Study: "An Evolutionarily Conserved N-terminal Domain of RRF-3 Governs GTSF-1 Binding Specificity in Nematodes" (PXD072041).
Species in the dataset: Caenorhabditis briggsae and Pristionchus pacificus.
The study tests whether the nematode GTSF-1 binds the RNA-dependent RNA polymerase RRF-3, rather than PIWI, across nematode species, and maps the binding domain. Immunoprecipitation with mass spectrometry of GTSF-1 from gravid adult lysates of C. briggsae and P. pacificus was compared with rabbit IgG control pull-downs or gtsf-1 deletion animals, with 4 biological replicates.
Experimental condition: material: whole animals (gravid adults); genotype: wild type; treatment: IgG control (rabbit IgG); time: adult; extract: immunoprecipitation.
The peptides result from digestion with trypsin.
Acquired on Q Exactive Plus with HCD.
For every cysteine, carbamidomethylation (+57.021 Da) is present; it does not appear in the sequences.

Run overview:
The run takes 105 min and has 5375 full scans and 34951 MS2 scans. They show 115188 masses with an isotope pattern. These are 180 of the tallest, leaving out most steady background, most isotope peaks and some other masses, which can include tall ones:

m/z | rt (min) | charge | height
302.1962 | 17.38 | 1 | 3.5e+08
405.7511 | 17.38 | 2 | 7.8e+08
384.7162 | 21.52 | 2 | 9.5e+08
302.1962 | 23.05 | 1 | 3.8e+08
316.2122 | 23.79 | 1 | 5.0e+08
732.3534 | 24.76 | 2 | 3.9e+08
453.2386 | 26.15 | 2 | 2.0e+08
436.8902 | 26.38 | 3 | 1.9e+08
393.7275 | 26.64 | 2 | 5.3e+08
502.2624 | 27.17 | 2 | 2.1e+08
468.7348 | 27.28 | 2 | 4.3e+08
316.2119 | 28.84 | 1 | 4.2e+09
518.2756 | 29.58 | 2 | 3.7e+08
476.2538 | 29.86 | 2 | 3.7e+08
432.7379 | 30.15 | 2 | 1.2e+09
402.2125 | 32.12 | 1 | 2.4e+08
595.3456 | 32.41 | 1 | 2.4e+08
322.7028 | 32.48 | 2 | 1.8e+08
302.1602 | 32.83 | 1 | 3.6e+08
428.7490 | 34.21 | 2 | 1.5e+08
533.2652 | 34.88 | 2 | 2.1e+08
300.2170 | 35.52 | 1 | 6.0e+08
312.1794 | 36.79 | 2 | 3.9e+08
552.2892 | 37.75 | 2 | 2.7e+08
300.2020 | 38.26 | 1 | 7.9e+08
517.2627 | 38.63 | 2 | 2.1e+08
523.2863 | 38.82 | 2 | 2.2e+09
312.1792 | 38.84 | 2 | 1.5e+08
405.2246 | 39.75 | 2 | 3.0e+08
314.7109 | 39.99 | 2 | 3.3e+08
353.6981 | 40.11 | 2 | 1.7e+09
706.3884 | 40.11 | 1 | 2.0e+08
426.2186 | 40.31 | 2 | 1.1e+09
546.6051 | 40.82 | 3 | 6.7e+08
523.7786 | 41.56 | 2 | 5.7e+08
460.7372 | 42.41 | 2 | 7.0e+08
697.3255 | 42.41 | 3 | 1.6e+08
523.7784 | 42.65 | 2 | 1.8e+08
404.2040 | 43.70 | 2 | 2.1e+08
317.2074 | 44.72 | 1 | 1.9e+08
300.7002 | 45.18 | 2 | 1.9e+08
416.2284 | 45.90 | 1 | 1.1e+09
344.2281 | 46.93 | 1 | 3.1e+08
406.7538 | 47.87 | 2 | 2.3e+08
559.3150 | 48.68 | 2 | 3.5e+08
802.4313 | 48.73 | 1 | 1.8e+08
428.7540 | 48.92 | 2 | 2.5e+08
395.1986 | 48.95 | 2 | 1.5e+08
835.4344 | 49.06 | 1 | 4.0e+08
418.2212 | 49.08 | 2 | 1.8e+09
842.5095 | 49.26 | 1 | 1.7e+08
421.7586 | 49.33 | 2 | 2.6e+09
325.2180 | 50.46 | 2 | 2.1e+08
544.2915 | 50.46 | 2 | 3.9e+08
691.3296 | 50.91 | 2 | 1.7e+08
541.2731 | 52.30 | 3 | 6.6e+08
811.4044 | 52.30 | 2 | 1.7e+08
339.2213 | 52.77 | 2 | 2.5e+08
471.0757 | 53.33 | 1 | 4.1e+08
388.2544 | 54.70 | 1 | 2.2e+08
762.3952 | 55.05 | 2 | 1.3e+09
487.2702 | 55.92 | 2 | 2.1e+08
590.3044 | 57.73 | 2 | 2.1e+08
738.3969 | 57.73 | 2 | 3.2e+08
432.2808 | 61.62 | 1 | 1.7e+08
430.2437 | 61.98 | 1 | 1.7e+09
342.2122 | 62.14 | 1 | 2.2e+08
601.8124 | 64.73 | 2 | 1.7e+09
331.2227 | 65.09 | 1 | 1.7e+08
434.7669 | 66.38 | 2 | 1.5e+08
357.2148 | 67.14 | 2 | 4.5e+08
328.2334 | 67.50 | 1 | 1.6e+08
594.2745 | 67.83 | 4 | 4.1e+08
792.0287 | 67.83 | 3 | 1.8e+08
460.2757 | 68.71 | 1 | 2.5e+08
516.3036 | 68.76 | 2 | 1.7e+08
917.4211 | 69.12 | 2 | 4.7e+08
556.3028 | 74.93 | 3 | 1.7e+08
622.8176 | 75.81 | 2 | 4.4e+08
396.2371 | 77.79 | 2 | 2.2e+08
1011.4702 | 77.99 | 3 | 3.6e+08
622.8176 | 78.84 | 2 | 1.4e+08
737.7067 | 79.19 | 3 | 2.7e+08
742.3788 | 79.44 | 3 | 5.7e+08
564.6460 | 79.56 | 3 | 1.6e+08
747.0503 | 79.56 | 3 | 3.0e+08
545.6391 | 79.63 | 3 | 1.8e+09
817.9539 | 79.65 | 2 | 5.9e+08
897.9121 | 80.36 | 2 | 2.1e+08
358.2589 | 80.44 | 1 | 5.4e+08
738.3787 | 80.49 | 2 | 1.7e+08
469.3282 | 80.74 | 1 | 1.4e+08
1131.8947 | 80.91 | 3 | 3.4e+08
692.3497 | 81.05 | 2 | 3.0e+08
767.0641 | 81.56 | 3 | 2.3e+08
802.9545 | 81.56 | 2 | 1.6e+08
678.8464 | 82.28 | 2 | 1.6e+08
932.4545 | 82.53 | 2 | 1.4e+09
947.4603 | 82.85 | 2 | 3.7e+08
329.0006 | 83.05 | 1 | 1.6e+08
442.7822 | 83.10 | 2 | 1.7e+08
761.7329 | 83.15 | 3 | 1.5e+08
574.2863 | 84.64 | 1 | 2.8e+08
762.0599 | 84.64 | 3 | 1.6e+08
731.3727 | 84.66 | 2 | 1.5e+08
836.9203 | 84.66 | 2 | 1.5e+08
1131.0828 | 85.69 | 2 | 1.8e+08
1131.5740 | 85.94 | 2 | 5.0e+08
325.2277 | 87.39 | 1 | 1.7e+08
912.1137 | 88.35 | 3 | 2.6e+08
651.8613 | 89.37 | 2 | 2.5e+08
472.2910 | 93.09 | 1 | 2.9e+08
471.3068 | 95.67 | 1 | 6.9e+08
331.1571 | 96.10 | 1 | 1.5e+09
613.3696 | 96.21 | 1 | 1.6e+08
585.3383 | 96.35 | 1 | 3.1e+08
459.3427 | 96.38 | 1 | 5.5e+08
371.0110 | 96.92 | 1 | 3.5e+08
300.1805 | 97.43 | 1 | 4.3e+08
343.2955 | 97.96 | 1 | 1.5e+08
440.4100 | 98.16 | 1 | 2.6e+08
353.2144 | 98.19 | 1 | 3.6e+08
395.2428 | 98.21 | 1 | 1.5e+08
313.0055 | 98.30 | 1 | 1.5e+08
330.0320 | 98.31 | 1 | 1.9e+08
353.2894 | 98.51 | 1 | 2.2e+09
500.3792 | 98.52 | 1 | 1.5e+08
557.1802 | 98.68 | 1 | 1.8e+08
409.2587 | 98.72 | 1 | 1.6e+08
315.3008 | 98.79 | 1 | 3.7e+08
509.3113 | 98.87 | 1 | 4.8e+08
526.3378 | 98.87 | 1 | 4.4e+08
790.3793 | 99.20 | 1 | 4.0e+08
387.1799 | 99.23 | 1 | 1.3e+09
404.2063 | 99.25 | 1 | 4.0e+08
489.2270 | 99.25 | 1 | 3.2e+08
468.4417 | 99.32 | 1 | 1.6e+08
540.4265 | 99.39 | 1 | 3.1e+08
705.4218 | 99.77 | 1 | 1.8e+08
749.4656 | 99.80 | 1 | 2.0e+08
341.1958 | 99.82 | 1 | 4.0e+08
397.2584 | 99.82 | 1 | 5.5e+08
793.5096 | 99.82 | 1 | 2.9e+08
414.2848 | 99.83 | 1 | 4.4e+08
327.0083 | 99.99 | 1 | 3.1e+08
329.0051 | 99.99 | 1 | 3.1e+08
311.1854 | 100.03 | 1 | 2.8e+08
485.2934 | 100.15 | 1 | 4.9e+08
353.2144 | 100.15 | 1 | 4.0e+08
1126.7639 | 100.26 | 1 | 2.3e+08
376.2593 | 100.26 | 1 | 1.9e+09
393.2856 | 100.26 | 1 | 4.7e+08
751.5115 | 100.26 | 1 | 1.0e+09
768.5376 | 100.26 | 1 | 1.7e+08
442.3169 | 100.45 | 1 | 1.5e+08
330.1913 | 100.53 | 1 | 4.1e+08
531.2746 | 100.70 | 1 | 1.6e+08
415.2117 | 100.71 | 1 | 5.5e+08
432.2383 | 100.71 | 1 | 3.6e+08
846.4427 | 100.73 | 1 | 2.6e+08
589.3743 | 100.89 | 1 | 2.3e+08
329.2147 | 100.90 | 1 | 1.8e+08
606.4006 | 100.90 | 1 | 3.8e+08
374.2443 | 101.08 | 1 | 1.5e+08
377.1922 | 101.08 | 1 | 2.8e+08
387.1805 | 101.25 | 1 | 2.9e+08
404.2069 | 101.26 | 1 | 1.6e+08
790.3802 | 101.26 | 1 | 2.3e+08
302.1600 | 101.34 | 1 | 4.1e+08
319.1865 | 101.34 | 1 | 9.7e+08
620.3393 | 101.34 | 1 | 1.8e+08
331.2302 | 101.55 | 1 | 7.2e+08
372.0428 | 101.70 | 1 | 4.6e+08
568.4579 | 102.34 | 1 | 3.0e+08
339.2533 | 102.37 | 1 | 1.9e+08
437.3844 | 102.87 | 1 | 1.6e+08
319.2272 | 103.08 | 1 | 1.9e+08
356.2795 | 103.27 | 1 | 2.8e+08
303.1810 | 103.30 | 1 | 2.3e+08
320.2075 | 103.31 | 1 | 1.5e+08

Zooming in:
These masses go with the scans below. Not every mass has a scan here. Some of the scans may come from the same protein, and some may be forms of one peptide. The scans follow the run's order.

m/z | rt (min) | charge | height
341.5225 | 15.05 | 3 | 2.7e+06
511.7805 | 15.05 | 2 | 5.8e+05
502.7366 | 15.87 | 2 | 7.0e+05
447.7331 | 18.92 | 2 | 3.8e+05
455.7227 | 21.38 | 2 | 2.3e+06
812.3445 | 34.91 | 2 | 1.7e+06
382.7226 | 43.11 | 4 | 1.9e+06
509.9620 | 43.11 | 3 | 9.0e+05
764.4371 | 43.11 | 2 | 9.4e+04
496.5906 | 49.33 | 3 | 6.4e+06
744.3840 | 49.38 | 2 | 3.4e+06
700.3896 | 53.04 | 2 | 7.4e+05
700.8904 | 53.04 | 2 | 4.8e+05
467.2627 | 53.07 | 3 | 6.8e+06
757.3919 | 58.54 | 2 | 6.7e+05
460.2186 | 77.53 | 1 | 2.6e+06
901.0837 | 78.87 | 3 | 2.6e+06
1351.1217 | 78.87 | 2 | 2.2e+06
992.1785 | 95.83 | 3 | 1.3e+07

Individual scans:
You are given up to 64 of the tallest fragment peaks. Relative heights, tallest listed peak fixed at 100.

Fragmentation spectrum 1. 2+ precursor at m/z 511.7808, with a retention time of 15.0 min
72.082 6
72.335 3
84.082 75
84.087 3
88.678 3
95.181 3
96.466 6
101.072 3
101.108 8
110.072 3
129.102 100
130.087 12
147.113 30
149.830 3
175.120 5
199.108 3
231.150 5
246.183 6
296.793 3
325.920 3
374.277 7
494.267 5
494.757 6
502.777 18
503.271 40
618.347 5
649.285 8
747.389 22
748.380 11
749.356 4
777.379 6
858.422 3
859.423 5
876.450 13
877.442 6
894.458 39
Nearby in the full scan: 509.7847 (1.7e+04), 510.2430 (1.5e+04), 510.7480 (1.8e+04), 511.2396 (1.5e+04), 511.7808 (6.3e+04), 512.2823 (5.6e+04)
Interpreted peaks:
- 129.102: y1-18
- 84.082: K-17 immonium
- 503.271: prec-17^2
- 894.458: y7
- 147.113: y1
- 747.389: y6
- 502.777: prec-18^2
- 876.450: b7
- 130.087: y1-17
- 649.285: b5
- 101.108: a1
- 374.277: y3
- 777.379: b6
- 72.082: V immonium
- 246.183: y2
- 859.423: b7-17
- 618.347: y5
Peptide: KFEEDKVK [confident]

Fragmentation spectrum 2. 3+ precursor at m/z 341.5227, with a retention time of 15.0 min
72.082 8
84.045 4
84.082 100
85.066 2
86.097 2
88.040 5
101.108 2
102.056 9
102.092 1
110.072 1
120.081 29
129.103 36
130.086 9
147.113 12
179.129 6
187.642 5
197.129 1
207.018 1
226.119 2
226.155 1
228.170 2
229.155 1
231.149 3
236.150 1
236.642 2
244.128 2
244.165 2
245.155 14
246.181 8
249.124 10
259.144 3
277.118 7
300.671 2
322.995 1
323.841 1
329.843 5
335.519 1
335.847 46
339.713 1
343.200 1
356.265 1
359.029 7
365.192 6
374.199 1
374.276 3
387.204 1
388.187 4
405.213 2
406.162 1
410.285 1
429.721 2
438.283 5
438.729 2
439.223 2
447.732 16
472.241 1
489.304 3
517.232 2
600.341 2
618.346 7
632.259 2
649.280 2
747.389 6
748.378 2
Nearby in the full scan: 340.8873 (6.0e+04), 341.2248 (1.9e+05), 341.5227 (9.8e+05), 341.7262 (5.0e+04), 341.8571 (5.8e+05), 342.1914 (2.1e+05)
The same neutral mass as scan 1, in a different charge state and at about the same time. Shared peaks include that scan's b5, y1, y2, y3, y5 and y6.
Interpreted peaks:
- 84.082: K-17 immonium
- 335.847: prec-17^3
- 129.103: y1-18
- 120.081: F immonium
- 447.732: y7^2
- 245.155: y4^2
- 147.113: y1
- 249.124: FE-28 internal
- 102.056: E immonium
- 130.086: y1-17
- 72.082: V immonium
- 246.181: y2
- 618.346: y5
- 277.118: FE internal
- 179.129: y3-17^2
- 747.389: y6
- 365.192: y6-18^2
- 88.040: D immonium
- 187.642: y3^2
- 84.045: E-18 immonium
- 388.187: b3-17
- 489.304: y4
- 374.276: y3
- 259.144: b2-17
- 439.223: y7-17^2
- 228.170: y2-18
- 101.108: a1
- 438.729: b7^2
- 517.232: b4-17
- 600.341: y5-18
- 300.671: y5-18^2
- 405.213: b3
- 429.721: b7-18^2
- 649.280: b5
- 236.642: y4-17^2
- 244.128: DK internal
- 632.259: b5-17
- 335.519: prec-18^3
- 406.162: FEE internal
- 374.199: y6^2
- 472.241: EDKV internal
- 343.200: DKV internal
- 387.204: b3-18
- 356.265: y3-18
- 236.150: y4-18^2
- 229.155: y2-17
Peptide: KFEEDKVK [confident]

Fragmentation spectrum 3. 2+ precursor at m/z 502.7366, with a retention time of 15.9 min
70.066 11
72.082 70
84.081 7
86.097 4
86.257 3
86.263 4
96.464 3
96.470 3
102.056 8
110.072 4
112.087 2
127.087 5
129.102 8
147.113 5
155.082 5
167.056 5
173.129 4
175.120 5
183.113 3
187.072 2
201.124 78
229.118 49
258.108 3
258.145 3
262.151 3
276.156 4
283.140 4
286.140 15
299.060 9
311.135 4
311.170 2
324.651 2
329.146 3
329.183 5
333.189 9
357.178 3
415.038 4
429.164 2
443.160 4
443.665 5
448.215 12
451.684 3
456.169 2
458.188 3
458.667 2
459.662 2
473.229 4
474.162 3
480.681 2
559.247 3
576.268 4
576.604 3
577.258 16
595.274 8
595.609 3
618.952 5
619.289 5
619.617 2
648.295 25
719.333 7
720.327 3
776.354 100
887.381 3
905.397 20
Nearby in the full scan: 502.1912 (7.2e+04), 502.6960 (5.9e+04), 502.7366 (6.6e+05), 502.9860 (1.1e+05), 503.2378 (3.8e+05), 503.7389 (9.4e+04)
Interpreted peaks:
- 776.354: y8
- 201.124: a2
- 72.082: V immonium
- 229.118: b2
- 648.295: y6
- 905.397: y9
- 577.258: y5
- 286.140: b3
- 448.215: y4
- 333.189: y3
- 102.056: E immonium
- 719.333: y7
- 175.120: y1
- 329.183: a4
- 258.108: EGA internal
- 887.381: y9-18
- 357.178: b4
- 258.145: a3
- 329.146: EGAA internal
- 262.151: y2
- 559.247: y5-18
- 324.651: y6^2
- 187.072: EG internal
- 112.087: R-17 immonium
Peptide: VEGAAEDASR [confident]

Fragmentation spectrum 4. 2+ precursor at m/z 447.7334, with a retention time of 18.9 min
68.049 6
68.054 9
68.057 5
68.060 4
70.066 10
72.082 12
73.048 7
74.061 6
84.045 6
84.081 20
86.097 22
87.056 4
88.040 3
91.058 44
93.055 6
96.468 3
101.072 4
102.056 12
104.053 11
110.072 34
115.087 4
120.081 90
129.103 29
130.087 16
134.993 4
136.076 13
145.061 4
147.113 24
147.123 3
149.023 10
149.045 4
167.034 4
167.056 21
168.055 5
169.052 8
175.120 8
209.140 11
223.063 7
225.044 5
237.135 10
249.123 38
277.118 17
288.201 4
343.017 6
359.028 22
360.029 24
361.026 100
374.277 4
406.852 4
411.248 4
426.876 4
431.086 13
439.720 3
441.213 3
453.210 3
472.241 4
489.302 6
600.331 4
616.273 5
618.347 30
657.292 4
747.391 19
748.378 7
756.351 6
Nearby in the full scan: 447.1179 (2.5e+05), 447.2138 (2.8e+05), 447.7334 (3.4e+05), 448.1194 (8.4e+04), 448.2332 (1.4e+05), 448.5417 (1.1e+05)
Against scan 2, the neutral mass is about 128.09 Da lighter. The peaks in common include that scan's y1, y3, y4, y5 and y6. Moved by the same mass: scan 2's b3 to 277.118 (b2 here).
Interpreted peaks:
- 120.081: F immonium
- 249.123: a2
- 618.347: y5
- 129.103: y1-18
- 147.113: y1
- 84.081: K-17 immonium
- 747.391: y6
- 277.118: b2
- 130.087: y1-17
- 102.056: E immonium
- 72.082: V immonium
- 84.045: E-18 immonium
- 489.302: y4
- 374.277: y3
- 600.331: y5-18
- 472.241: EDKV internal
- 88.040: D immonium
Peptide: FEEDKVK [confident]

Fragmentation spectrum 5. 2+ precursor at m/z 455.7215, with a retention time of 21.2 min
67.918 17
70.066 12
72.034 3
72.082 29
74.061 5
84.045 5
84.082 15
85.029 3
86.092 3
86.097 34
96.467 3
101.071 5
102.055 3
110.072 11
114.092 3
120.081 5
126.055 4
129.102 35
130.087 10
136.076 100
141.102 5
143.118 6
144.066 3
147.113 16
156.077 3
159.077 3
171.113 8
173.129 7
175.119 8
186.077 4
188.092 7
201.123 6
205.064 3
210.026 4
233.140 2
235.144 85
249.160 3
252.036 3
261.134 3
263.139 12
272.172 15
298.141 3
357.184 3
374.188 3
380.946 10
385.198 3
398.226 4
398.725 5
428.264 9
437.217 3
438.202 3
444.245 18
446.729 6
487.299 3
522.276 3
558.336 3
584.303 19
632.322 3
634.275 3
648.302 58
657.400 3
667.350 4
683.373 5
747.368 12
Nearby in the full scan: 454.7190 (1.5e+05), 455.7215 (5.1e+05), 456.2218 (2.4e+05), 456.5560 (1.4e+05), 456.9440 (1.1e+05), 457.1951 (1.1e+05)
Interpreted peaks:
- 136.076: Y immonium
- 235.144: a2
- 648.302: y6
- 129.102: y1-18
- 72.082: V immonium
- 584.303: y6-64
- 444.245: y4
- 147.113: y1
- 84.082: K-17 immonium
- 263.139: b2
- 747.368: y7
- 70.066: P immonium
- 130.087: y1-17
- 84.045: E-18 immonium
- 683.373: y7-64
- 374.188: y7^2
- 205.064: GM(ox) internal
- 102.055: E immonium
- 298.141: PAE internal
Peptide: YVGM(ox)PAEK [probable]

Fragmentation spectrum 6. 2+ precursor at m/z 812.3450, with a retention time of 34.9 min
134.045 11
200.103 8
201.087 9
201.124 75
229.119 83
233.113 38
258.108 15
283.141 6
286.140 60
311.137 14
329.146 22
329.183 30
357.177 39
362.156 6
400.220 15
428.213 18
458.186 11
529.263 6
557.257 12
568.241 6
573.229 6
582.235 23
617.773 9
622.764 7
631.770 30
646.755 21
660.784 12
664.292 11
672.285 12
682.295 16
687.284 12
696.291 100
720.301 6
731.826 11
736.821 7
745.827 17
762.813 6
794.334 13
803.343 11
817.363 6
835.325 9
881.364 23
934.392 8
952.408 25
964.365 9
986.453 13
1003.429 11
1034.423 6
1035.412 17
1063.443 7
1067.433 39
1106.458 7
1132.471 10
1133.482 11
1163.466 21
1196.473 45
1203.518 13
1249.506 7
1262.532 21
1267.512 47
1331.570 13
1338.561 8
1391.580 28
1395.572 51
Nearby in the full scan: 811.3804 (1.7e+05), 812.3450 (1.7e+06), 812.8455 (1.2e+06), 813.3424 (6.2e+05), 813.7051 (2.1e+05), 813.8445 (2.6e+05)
Compared with scan 3, this peptide measures about 619.22 Da heavier. Shared peaks include that scan's b2, b3 and b4. Shifted by that mass: that scan's y1 to 794.334 (y6 here), y2 to 881.364 (y7 here), y3 to 952.408 (y8 here), y4 to 1067.433 (y9 here), y5 to 1196.473 (y10 here).
Interpreted peaks:
- 696.291: b13^2
- 229.119: b2
- 201.124: a2
- 286.140: b3
- 1395.572: y13
- 1267.512: y11
- 1196.473: y10
- 357.177: b4
- 1067.433: y9
- 233.113: y2
- 329.183: a4
- 631.770: b12^2
- 1391.580: b13
- 952.408: y8
- 881.364: y7
- 329.146: EGAA internal
- 1262.532: b12
- 428.213: b5
- 745.827: b14^2
- 258.108: EGA internal
- 400.220: a5
- 1203.518: y11-64
- 1331.570: y13-64
- 794.334: y6
- 986.453: b10
- 672.285: b7
- 557.257: b6
- 687.284: b13-18^2
- 803.343: prec-18^2
- 1003.429: y9-64
- 134.045: y1
- 1133.482: b11
- 1132.471: y10-64
- 201.087: AE internal
- 200.103: GAA internal
- 1338.561: y12
- 934.392: y8-18
- 622.764: b12-18^2
- 736.821: b14-18^2
- 1249.506: y11-18
- 762.813: y14^2
- 817.363: y7-64
- 529.263: a6
- 362.156: y3
Peptide: VEGAAEDASRM(ox)EEVD [confident]

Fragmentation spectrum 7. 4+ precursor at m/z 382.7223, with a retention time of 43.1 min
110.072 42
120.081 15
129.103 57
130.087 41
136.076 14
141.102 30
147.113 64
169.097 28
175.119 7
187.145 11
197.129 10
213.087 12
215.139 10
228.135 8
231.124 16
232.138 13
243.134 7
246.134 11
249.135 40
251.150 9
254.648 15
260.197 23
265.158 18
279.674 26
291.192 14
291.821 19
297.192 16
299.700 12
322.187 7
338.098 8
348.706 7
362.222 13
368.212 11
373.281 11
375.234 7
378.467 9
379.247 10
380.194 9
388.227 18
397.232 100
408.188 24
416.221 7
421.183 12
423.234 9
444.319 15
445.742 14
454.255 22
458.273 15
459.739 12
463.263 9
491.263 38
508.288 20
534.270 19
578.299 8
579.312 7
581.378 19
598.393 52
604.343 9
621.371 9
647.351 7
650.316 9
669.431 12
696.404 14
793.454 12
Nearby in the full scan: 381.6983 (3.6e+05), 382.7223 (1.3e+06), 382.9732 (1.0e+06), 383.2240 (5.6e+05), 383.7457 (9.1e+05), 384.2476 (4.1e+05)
Interpreted peaks:
- 397.232: y7^2
- 147.113: y1
- 129.103: y1-18
- 110.072: H immonium
- 130.087: y1-17
- 249.135: b2-17
- 491.263: b4-17
- 260.197: y2
- 454.255: y8^2
- 508.288: b4
- 581.378: y5
- 534.270: b9-17^2
- 388.227: y7-18^2
- 265.158: y7^3
- 254.648: b4^2
- 444.319: y4
- 291.192: y5^2
- 696.404: y6
- 445.742: y8-17^2
- 362.222: b3-17
- 793.454: y7
- 213.087: PD internal
- 421.183: PDHA internal
- 187.145: y3^2
- 368.212: b6^2
- 246.134: b4-17^2
- 373.281: y3
- 215.139: LE-28 internal
- 379.247: b3
- 251.150: HL internal
- 378.467: prec-17^4
- 621.371: b5
- 380.194: HLE internal
- 604.343: b5-17
- 228.135: IN internal
- 578.299: b10^2
- 647.351: PDHAII internal
- 243.134: LE internal
- 348.706: y6^2
- 322.187: HAI internal
Peptide: KHLEINPDHAIIK [confident]

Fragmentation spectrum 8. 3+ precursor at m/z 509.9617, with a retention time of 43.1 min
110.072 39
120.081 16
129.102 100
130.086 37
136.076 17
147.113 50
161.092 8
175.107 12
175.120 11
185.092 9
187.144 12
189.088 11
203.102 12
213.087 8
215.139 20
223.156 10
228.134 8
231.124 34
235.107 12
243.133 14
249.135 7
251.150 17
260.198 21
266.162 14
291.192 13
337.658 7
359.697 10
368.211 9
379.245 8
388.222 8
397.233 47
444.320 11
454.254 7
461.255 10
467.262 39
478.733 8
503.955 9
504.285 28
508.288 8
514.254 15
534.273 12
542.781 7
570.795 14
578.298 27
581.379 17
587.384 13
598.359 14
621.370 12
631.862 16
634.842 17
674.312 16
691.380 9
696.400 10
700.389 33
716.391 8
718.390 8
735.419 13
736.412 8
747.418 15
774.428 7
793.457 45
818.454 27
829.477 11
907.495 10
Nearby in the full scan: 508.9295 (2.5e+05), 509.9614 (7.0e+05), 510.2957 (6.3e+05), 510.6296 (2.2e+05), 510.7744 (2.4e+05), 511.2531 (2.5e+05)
Same neutral mass as scan 7, at another charge and at about the same time. Recurring here: scan 7's y3^2, y4, y5, y5^2, y6, y7, y7^2 and y8^2.
Interpreted peaks:
- 129.102: y1-18
- 147.113: y1
- 397.233: y7^2
- 793.457: y7
- 467.262: y12^3
- 110.072: H immonium
- 130.086: y1-17
- 700.389: y12^2
- 504.285: prec-17^3
- 578.298: b10^2
- 260.198: y2
- 215.139: LE-28 internal
- 634.842: b11^2
- 581.379: y5
- 251.150: HL internal
- 631.862: y11^2
- 266.162: b2
- 243.133: LE internal
- 735.419: b6
- 291.192: y5^2
- 621.370: b5
- 187.144: y3^2
- 534.273: b9-17^2
- 444.320: y4
- 223.156: HL-28 internal
- 359.697: b6-17^2
- 907.495: y8
- 696.400: y6
- 503.955: prec-18^3
- 185.092: PD-28 internal
- 691.380: b12^2
- 368.211: b6^2
- 379.245: b3
- 388.222: y7-18^2
- 213.087: PD internal
- 718.390: b6-17
- 228.134: IN internal
- 508.288: b4
- 249.135: b2-17
- 454.254: y8^2
- 542.781: b9^2
Peptide: KHLEINPDHAIIK [confident]

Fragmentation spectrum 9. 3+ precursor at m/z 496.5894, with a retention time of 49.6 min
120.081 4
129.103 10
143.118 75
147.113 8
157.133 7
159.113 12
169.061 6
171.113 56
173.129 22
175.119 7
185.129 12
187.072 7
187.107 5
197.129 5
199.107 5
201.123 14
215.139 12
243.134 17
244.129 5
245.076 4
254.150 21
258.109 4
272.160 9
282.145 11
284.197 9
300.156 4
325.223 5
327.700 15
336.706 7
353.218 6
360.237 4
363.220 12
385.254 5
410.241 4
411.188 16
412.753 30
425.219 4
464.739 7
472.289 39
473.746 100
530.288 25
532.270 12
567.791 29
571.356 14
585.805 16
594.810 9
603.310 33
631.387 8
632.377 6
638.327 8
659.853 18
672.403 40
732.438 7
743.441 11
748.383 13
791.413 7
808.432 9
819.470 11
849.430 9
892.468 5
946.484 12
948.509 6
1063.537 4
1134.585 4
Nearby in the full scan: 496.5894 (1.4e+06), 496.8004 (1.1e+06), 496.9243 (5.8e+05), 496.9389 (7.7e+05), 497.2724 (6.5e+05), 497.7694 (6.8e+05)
Interpreted peaks:
- 473.746: y8^2
- 530.288: y9^2
- 411.188: b4-18
- 585.805: y10-18^2
- 748.383: y6
- 946.484: y8
- 282.145: b3-18
- 129.103: y1-18
- 849.430: y7
- 272.160: a3
- 594.810: y10^2
- 147.113: y1
- 464.739: y8-18^2
- 187.072: b2
- 169.061: b2-18
- 385.254: y3-18
- 425.219: y7^2
- 300.156: b3
Peptide: EGLELPTSEEQKK [probable]

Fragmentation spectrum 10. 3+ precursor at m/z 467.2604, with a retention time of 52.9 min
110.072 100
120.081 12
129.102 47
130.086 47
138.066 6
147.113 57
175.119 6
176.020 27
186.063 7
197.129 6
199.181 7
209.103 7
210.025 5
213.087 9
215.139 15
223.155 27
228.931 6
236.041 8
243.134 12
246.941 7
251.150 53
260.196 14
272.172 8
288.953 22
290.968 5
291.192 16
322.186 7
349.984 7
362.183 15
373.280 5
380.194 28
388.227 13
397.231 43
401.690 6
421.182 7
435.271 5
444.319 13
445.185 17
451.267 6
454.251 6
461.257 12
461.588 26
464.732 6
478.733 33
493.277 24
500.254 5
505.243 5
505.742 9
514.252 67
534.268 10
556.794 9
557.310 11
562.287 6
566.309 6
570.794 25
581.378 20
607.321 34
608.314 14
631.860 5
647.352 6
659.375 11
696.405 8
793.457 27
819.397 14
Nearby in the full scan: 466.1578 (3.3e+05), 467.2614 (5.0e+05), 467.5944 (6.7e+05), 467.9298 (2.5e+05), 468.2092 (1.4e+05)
Relative to scan 7, the neutral mass is about 128.10 Da lighter. Shared peaks include scan 7's y3, y4, y5, y5^2, y6, y7, y7^2 and y8^2. Moved by the same mass, divided by the ion's charge: that scan's b3 to 251.150 (b2 here), b4 to 380.194 (b3 here), b5 to 493.277 (b4 here), b10^2 to 514.252 (b9^2 here).
Interpreted peaks:
- 110.072: H immonium
- 514.252: b9^2
- 147.113: y1
- 251.150: b2
- 129.102: y1-18
- 130.086: y1-17
- 397.231: y7^2
- 607.321: b5
- 478.733: b8^2
- 380.194: b3
- 223.155: a2
- 793.457: y7
- 461.588: prec-17^3
- 570.794: b10^2
- 493.277: b4
- 581.378: y5
- 291.192: y5^2
- 362.183: b3-18
- 215.139: LE-28 internal
- 819.397: b7
- 260.196: y2
- 388.227: y7-18^2
- 444.319: y4
- 461.257: prec-18^3
- 243.134: LE internal
- 534.268: PDHAI internal
- 213.087: PD internal
- 505.742: b9-17^2
- 696.405: y6
- 209.103: HA internal
- 421.182: PDHA internal
- 322.186: HAI internal
- 647.352: PDHAII internal
- 401.690: b7-17^2
- 454.251: y8^2
- 566.309: y10-18^2
- 505.243: b9-18^2
- 373.280: y3
- 435.271: HAII internal
- 631.860: y11^2
Peptide: HLEINPDHAIIK [confident]

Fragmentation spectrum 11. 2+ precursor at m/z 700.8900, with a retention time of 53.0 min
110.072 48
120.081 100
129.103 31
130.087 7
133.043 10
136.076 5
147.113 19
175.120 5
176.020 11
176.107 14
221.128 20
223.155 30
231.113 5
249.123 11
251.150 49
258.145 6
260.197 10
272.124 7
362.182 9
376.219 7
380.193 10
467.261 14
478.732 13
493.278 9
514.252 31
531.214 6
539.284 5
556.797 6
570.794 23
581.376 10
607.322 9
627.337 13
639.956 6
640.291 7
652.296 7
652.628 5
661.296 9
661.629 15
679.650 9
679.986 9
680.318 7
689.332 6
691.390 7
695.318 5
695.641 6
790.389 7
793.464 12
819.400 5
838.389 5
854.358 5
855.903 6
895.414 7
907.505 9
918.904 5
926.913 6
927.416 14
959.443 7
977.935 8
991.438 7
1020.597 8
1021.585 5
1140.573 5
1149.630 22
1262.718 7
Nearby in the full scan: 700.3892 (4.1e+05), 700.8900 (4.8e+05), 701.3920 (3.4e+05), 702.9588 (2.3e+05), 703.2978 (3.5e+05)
Interpreted peaks:
- 251.150: b2
- 110.072: H immonium
- 514.252: b9^2
- 129.103: y1-18
- 223.155: a2
- 570.794: b10^2
- 1149.630: y10
- 147.113: y1
- 627.337: b11^2
- 478.732: b8^2
- 793.464: y7
- 581.376: y5
- 260.197: y2
- 380.193: b3
- 907.505: y8
- 493.278: b4
- 607.322: b5
- 362.182: b3-18
- 130.087: y1-17
- 691.390: prec-18^2
- 1262.718: y11
- 1140.573: b10
- 819.400: b7
Peptide: HLEINPDHAIIK via the M+1 peak [confident]

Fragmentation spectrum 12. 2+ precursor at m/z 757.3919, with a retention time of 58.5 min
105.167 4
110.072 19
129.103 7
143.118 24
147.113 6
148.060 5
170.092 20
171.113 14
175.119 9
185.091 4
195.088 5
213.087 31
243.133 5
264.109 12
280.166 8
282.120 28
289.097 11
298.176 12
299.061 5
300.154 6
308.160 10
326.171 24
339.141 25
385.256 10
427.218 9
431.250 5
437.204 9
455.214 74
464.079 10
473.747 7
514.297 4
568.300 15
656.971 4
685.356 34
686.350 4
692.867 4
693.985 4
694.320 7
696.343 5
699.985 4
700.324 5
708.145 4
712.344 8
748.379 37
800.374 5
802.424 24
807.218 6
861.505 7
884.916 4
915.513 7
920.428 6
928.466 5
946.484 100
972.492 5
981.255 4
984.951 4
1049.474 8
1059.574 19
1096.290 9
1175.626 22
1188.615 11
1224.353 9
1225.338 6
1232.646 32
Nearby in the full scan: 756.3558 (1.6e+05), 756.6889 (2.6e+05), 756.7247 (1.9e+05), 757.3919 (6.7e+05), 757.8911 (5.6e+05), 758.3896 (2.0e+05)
Against scan 9, the neutral mass is about 26.02 Da heavier. Shared peaks include that scan's y1, y6, y8 and y8^2. Moved by the same mass: that scan's b3 to 326.171.
Interpreted peaks:
- 946.484: y8
- 455.214: b4
- 748.379: y6
- 213.087: b2
- 143.118: GL-28 internal
- 326.171: b3
- 1059.574: y9
- 568.300: b5
- 171.113: GL internal
- 298.176: a3
- 1188.615: y10
- 385.256: y3-18
- 308.160: b3-18
- 427.218: a4
- 437.204: b4-18
- 473.747: y8^2
- 129.103: y1-18
- 147.113: y1
- 300.154: GLE internal
- 243.133: LE internal
- 928.466: y8-18
- 514.297: y4-18
- 185.091: a2
Peptide: (+26)-EGLELPTSEEQKK [probable]

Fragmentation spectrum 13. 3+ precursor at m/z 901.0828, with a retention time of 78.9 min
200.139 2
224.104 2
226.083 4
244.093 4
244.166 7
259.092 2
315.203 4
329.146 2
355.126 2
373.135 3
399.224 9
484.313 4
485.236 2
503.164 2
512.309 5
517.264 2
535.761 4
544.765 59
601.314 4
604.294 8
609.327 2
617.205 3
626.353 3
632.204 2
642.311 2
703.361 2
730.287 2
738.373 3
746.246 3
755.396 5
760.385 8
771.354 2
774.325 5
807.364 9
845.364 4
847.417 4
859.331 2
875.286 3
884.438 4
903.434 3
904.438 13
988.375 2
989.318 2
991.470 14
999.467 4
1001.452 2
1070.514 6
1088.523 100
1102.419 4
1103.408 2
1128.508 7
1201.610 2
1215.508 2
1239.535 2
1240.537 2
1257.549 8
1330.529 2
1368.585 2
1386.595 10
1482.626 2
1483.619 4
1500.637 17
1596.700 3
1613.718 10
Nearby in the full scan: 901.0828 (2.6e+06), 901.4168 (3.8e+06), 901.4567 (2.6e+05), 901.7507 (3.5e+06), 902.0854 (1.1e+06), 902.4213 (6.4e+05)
Interpreted peaks:
- 1088.523: y12
- 544.765: y12^2
- 1500.637: b13
- 991.470: y11
- 904.438: y10
- 1613.718: b14
- 1386.595: b12
- 399.224: b4
- 1257.549: b11
- 604.294: y6
- 760.385: y8
- 244.166: y2
- 1128.508: b10
- 1070.514: y12-18
- 512.309: b5
- 755.396: b7
- 244.093: NE internal
- 847.417: y9
- 999.467: b9
- 535.761: y12-18^2
- 315.203: y3
- 884.438: b8
- 1483.619: b13-17
- 601.314: y13^2
- 484.313: a5
- 226.083: NE-18 internal
- 626.353: b6
- 1596.700: b14-17
- 373.135: NEE internal
- 738.373: b7-17
- 259.092: EE internal
- 1482.626: b13-18
- 517.264: y5
- 355.126: NEE-18 internal
- 485.236: PSGSGV internal
- 1368.585: b12-18
- 1201.610: y13
- 1240.537: b11-18 13C
- 329.146: PSGS internal
- 703.361: y7
- 503.164: EEDE internal
- 1239.535: b11-18
- 609.327: b6-17
Peptide: LGLDINEEDEEENLPSGSGVSSDAPK [confident]

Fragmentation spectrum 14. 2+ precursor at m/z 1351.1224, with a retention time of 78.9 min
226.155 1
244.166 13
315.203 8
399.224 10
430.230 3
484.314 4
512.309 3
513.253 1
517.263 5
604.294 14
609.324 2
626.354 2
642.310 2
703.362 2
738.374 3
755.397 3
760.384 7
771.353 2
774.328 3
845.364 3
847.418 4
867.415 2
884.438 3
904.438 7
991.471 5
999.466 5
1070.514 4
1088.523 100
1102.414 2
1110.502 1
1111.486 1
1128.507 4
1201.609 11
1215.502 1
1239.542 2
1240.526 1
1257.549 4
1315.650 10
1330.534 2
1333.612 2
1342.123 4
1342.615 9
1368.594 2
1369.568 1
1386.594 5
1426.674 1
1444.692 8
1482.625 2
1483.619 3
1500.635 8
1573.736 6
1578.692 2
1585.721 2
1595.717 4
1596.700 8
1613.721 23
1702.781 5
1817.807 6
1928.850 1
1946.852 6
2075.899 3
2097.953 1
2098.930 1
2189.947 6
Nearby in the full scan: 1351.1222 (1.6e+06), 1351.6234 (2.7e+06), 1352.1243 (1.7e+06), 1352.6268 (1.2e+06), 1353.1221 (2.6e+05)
Same neutral mass as scan 13, in a different charge state and at about the same time. Recurring here: scan 13's y6, y7, y8, y9, y10, y11, y12 and y13.
Interpreted peaks:
- 1088.523: y12
- 1613.721: b14
- 604.294: y6
- 244.166: y2
- 1201.609: y13
- 1315.650: y14
- 399.224: b4
- 1342.615: prec-17^2
- 1444.692: y15
- 1500.635: b13
- 1596.700: b14-17
- 315.203: y3
- 760.384: y8
- 904.438: y10
- 1817.807: y18
- 1573.736: y16
- 1946.852: y19
- 2189.947: y21
- 517.263: y5
- 1386.594: b12
- 999.466: b9
- 991.471: y11
- 1702.781: y17
- 1257.549: b11
- 1595.717: b14-18
- 1070.514: y12-18
- 484.314: a5
- 1342.123: prec-18^2
- 847.418: y9
- 1128.507: b10
- 512.309: b5
- 884.438: b8
- 1483.619: b13-17
- 2075.899: y20
- 755.397: b7
- 430.230: y4
- 738.374: b7-17
- 626.354: b6
- 609.324: b6-17
- 703.362: y7
- 867.415: b8-17
- 1585.721: a14
- 1482.625: b13-18
- 1239.542: b11-18
- 1368.594: b12-18
- 226.155: y2-18
- 1110.502: b10-18
- 2097.953: b20
- 1369.568: b12-17
- 1426.674: y15-18
- 1111.486: b10-17
- 1240.526: b11-17
- 1928.850: y19-18
Peptide: LGLDINEEDEEENLPSGSGVSSDAPK [confident]

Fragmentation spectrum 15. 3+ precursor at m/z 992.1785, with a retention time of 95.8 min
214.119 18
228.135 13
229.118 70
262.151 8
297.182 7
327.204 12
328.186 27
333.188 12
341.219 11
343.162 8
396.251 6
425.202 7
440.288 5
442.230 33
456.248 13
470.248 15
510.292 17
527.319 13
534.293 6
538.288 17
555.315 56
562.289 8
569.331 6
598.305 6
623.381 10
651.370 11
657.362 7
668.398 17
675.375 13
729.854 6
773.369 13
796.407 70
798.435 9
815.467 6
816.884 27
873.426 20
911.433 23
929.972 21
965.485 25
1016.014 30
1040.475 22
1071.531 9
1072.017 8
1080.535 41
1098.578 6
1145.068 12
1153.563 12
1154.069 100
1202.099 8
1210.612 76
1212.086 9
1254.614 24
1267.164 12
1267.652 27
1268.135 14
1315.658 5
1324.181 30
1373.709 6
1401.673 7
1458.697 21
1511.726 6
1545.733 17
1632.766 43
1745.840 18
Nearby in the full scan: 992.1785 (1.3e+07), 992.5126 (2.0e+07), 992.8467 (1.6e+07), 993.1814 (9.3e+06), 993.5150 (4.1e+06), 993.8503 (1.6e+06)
Interpreted peaks:
- 1154.069: y21^2
- 1210.612: y22^2
- 796.407: y7
- 229.118: b2
- 555.315: b5
- 1632.766: y15
- 1080.535: y20^2
- 442.230: b4
- 1324.181: y24^2
- 1016.014: y19^2
- 816.884: y15^2
- 328.186: b3
- 965.485: y18^2
- 1254.614: y11
- 911.433: y8
- 1040.475: y9
- 929.972: y17^2
- 1458.697: y13
- 873.426: y16^2
- 214.119: VN internal
- 1745.840: y16
- 1545.733: y14
- 538.288: b5-17
- 668.398: b6
- 470.248: y4
- 773.369: y14^2
- 228.135: NL internal
- 527.319: a5
- 1153.563: y10
- 1267.164: y23^2
- 1145.068: y21-18^2
- 333.188: y3
- 327.204: LVN internal
- 651.370: b6-17
- 341.219: NLL internal
- 1071.531: y20-18^2
- 798.435: b7-17
- 1072.017: y20-17^2
- 262.151: y2
- 1202.099: y22-17^2
- 1401.673: y12
- 425.202: b4-17
- 1098.578: b10-18
- 598.305: y5
- 815.467: b7
- 1373.709: y25^2
- 729.854: y13^2
- 1315.658: y24-17^2
- 440.288: LVNL internal
Peptide: DLVNLLFETALLSSGFTLEDPTQHASR [confident]

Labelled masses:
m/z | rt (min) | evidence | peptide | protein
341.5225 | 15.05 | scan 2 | KFEEDKVK | Heat shock protein 90 (A0A8R1YC69)
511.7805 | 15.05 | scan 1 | KFEEDKVK | Heat shock protein 90 (A0A8R1YC69)
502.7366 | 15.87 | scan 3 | VEGAAEDASR | Heat shock protein 90 (A0A8R1YC69)
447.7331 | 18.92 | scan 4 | FEEDKVK | Heat shock protein 90 (A0A8R1YC69)
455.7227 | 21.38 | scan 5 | YVGM(ox)PAEK | Uncharacterized protein (A0A2A6CEI1)
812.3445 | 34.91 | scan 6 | VEGAAEDASRM(ox)EEVD | Heat shock protein 90 (A0A8R1YC69)
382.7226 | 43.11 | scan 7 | KHLEINPDHAIIK | Heat shock protein 90 (A0A8R1YC69)
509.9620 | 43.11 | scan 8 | KHLEINPDHAIIK | Heat shock protein 90 (A0A8R1YC69)
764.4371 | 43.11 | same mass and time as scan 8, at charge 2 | KHLEINPDHAIIK | Heat shock protein 90 (A0A8R1YC69)
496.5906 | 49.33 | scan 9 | EGLELPTSEEQKK | Heat shock protein 90 (A0A8R1YC69)
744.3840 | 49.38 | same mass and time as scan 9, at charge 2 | EGLELPTSEEQKK | Heat shock protein 90 (A0A8R1YC69)
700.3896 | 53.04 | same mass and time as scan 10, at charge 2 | HLEINPDHAIIK | Heat shock protein 90 (A0A8R1YC69)
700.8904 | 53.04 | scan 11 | HLEINPDHAIIK via the M+1 peak | Heat shock protein 90 (A0A8R1YC69)
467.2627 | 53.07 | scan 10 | HLEINPDHAIIK | Heat shock protein 90 (A0A8R1YC69)
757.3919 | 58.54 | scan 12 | (+26)-EGLELPTSEEQKK | Heat shock protein 90 (A0A8R1YC69)
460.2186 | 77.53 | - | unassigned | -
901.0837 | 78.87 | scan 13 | LGLDINEEDEEENLPSGSGVSSDAPK | Heat shock protein 90 (A0A8R1YC69)
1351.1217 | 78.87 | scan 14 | LGLDINEEDEEENLPSGSGVSSDAPK | Heat shock protein 90 (A0A8R1YC69)
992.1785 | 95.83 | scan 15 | DLVNLLFETALLSSGFTLEDPTQHASR | Heat shock protein 90 (A0A8R1YC69)

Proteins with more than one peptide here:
- Scans 1, 2, 3, 4, 6, 7, 8, 9, 10, 11, 12, 13, 14 and 15: 9 peptides of Heat shock protein 90 (WBGene00107635, A0A8R1YC69, Pristionchus pacificus). These scans cover residues 520-540, 605-617, 634-660 and 667-707 of its 707 residues.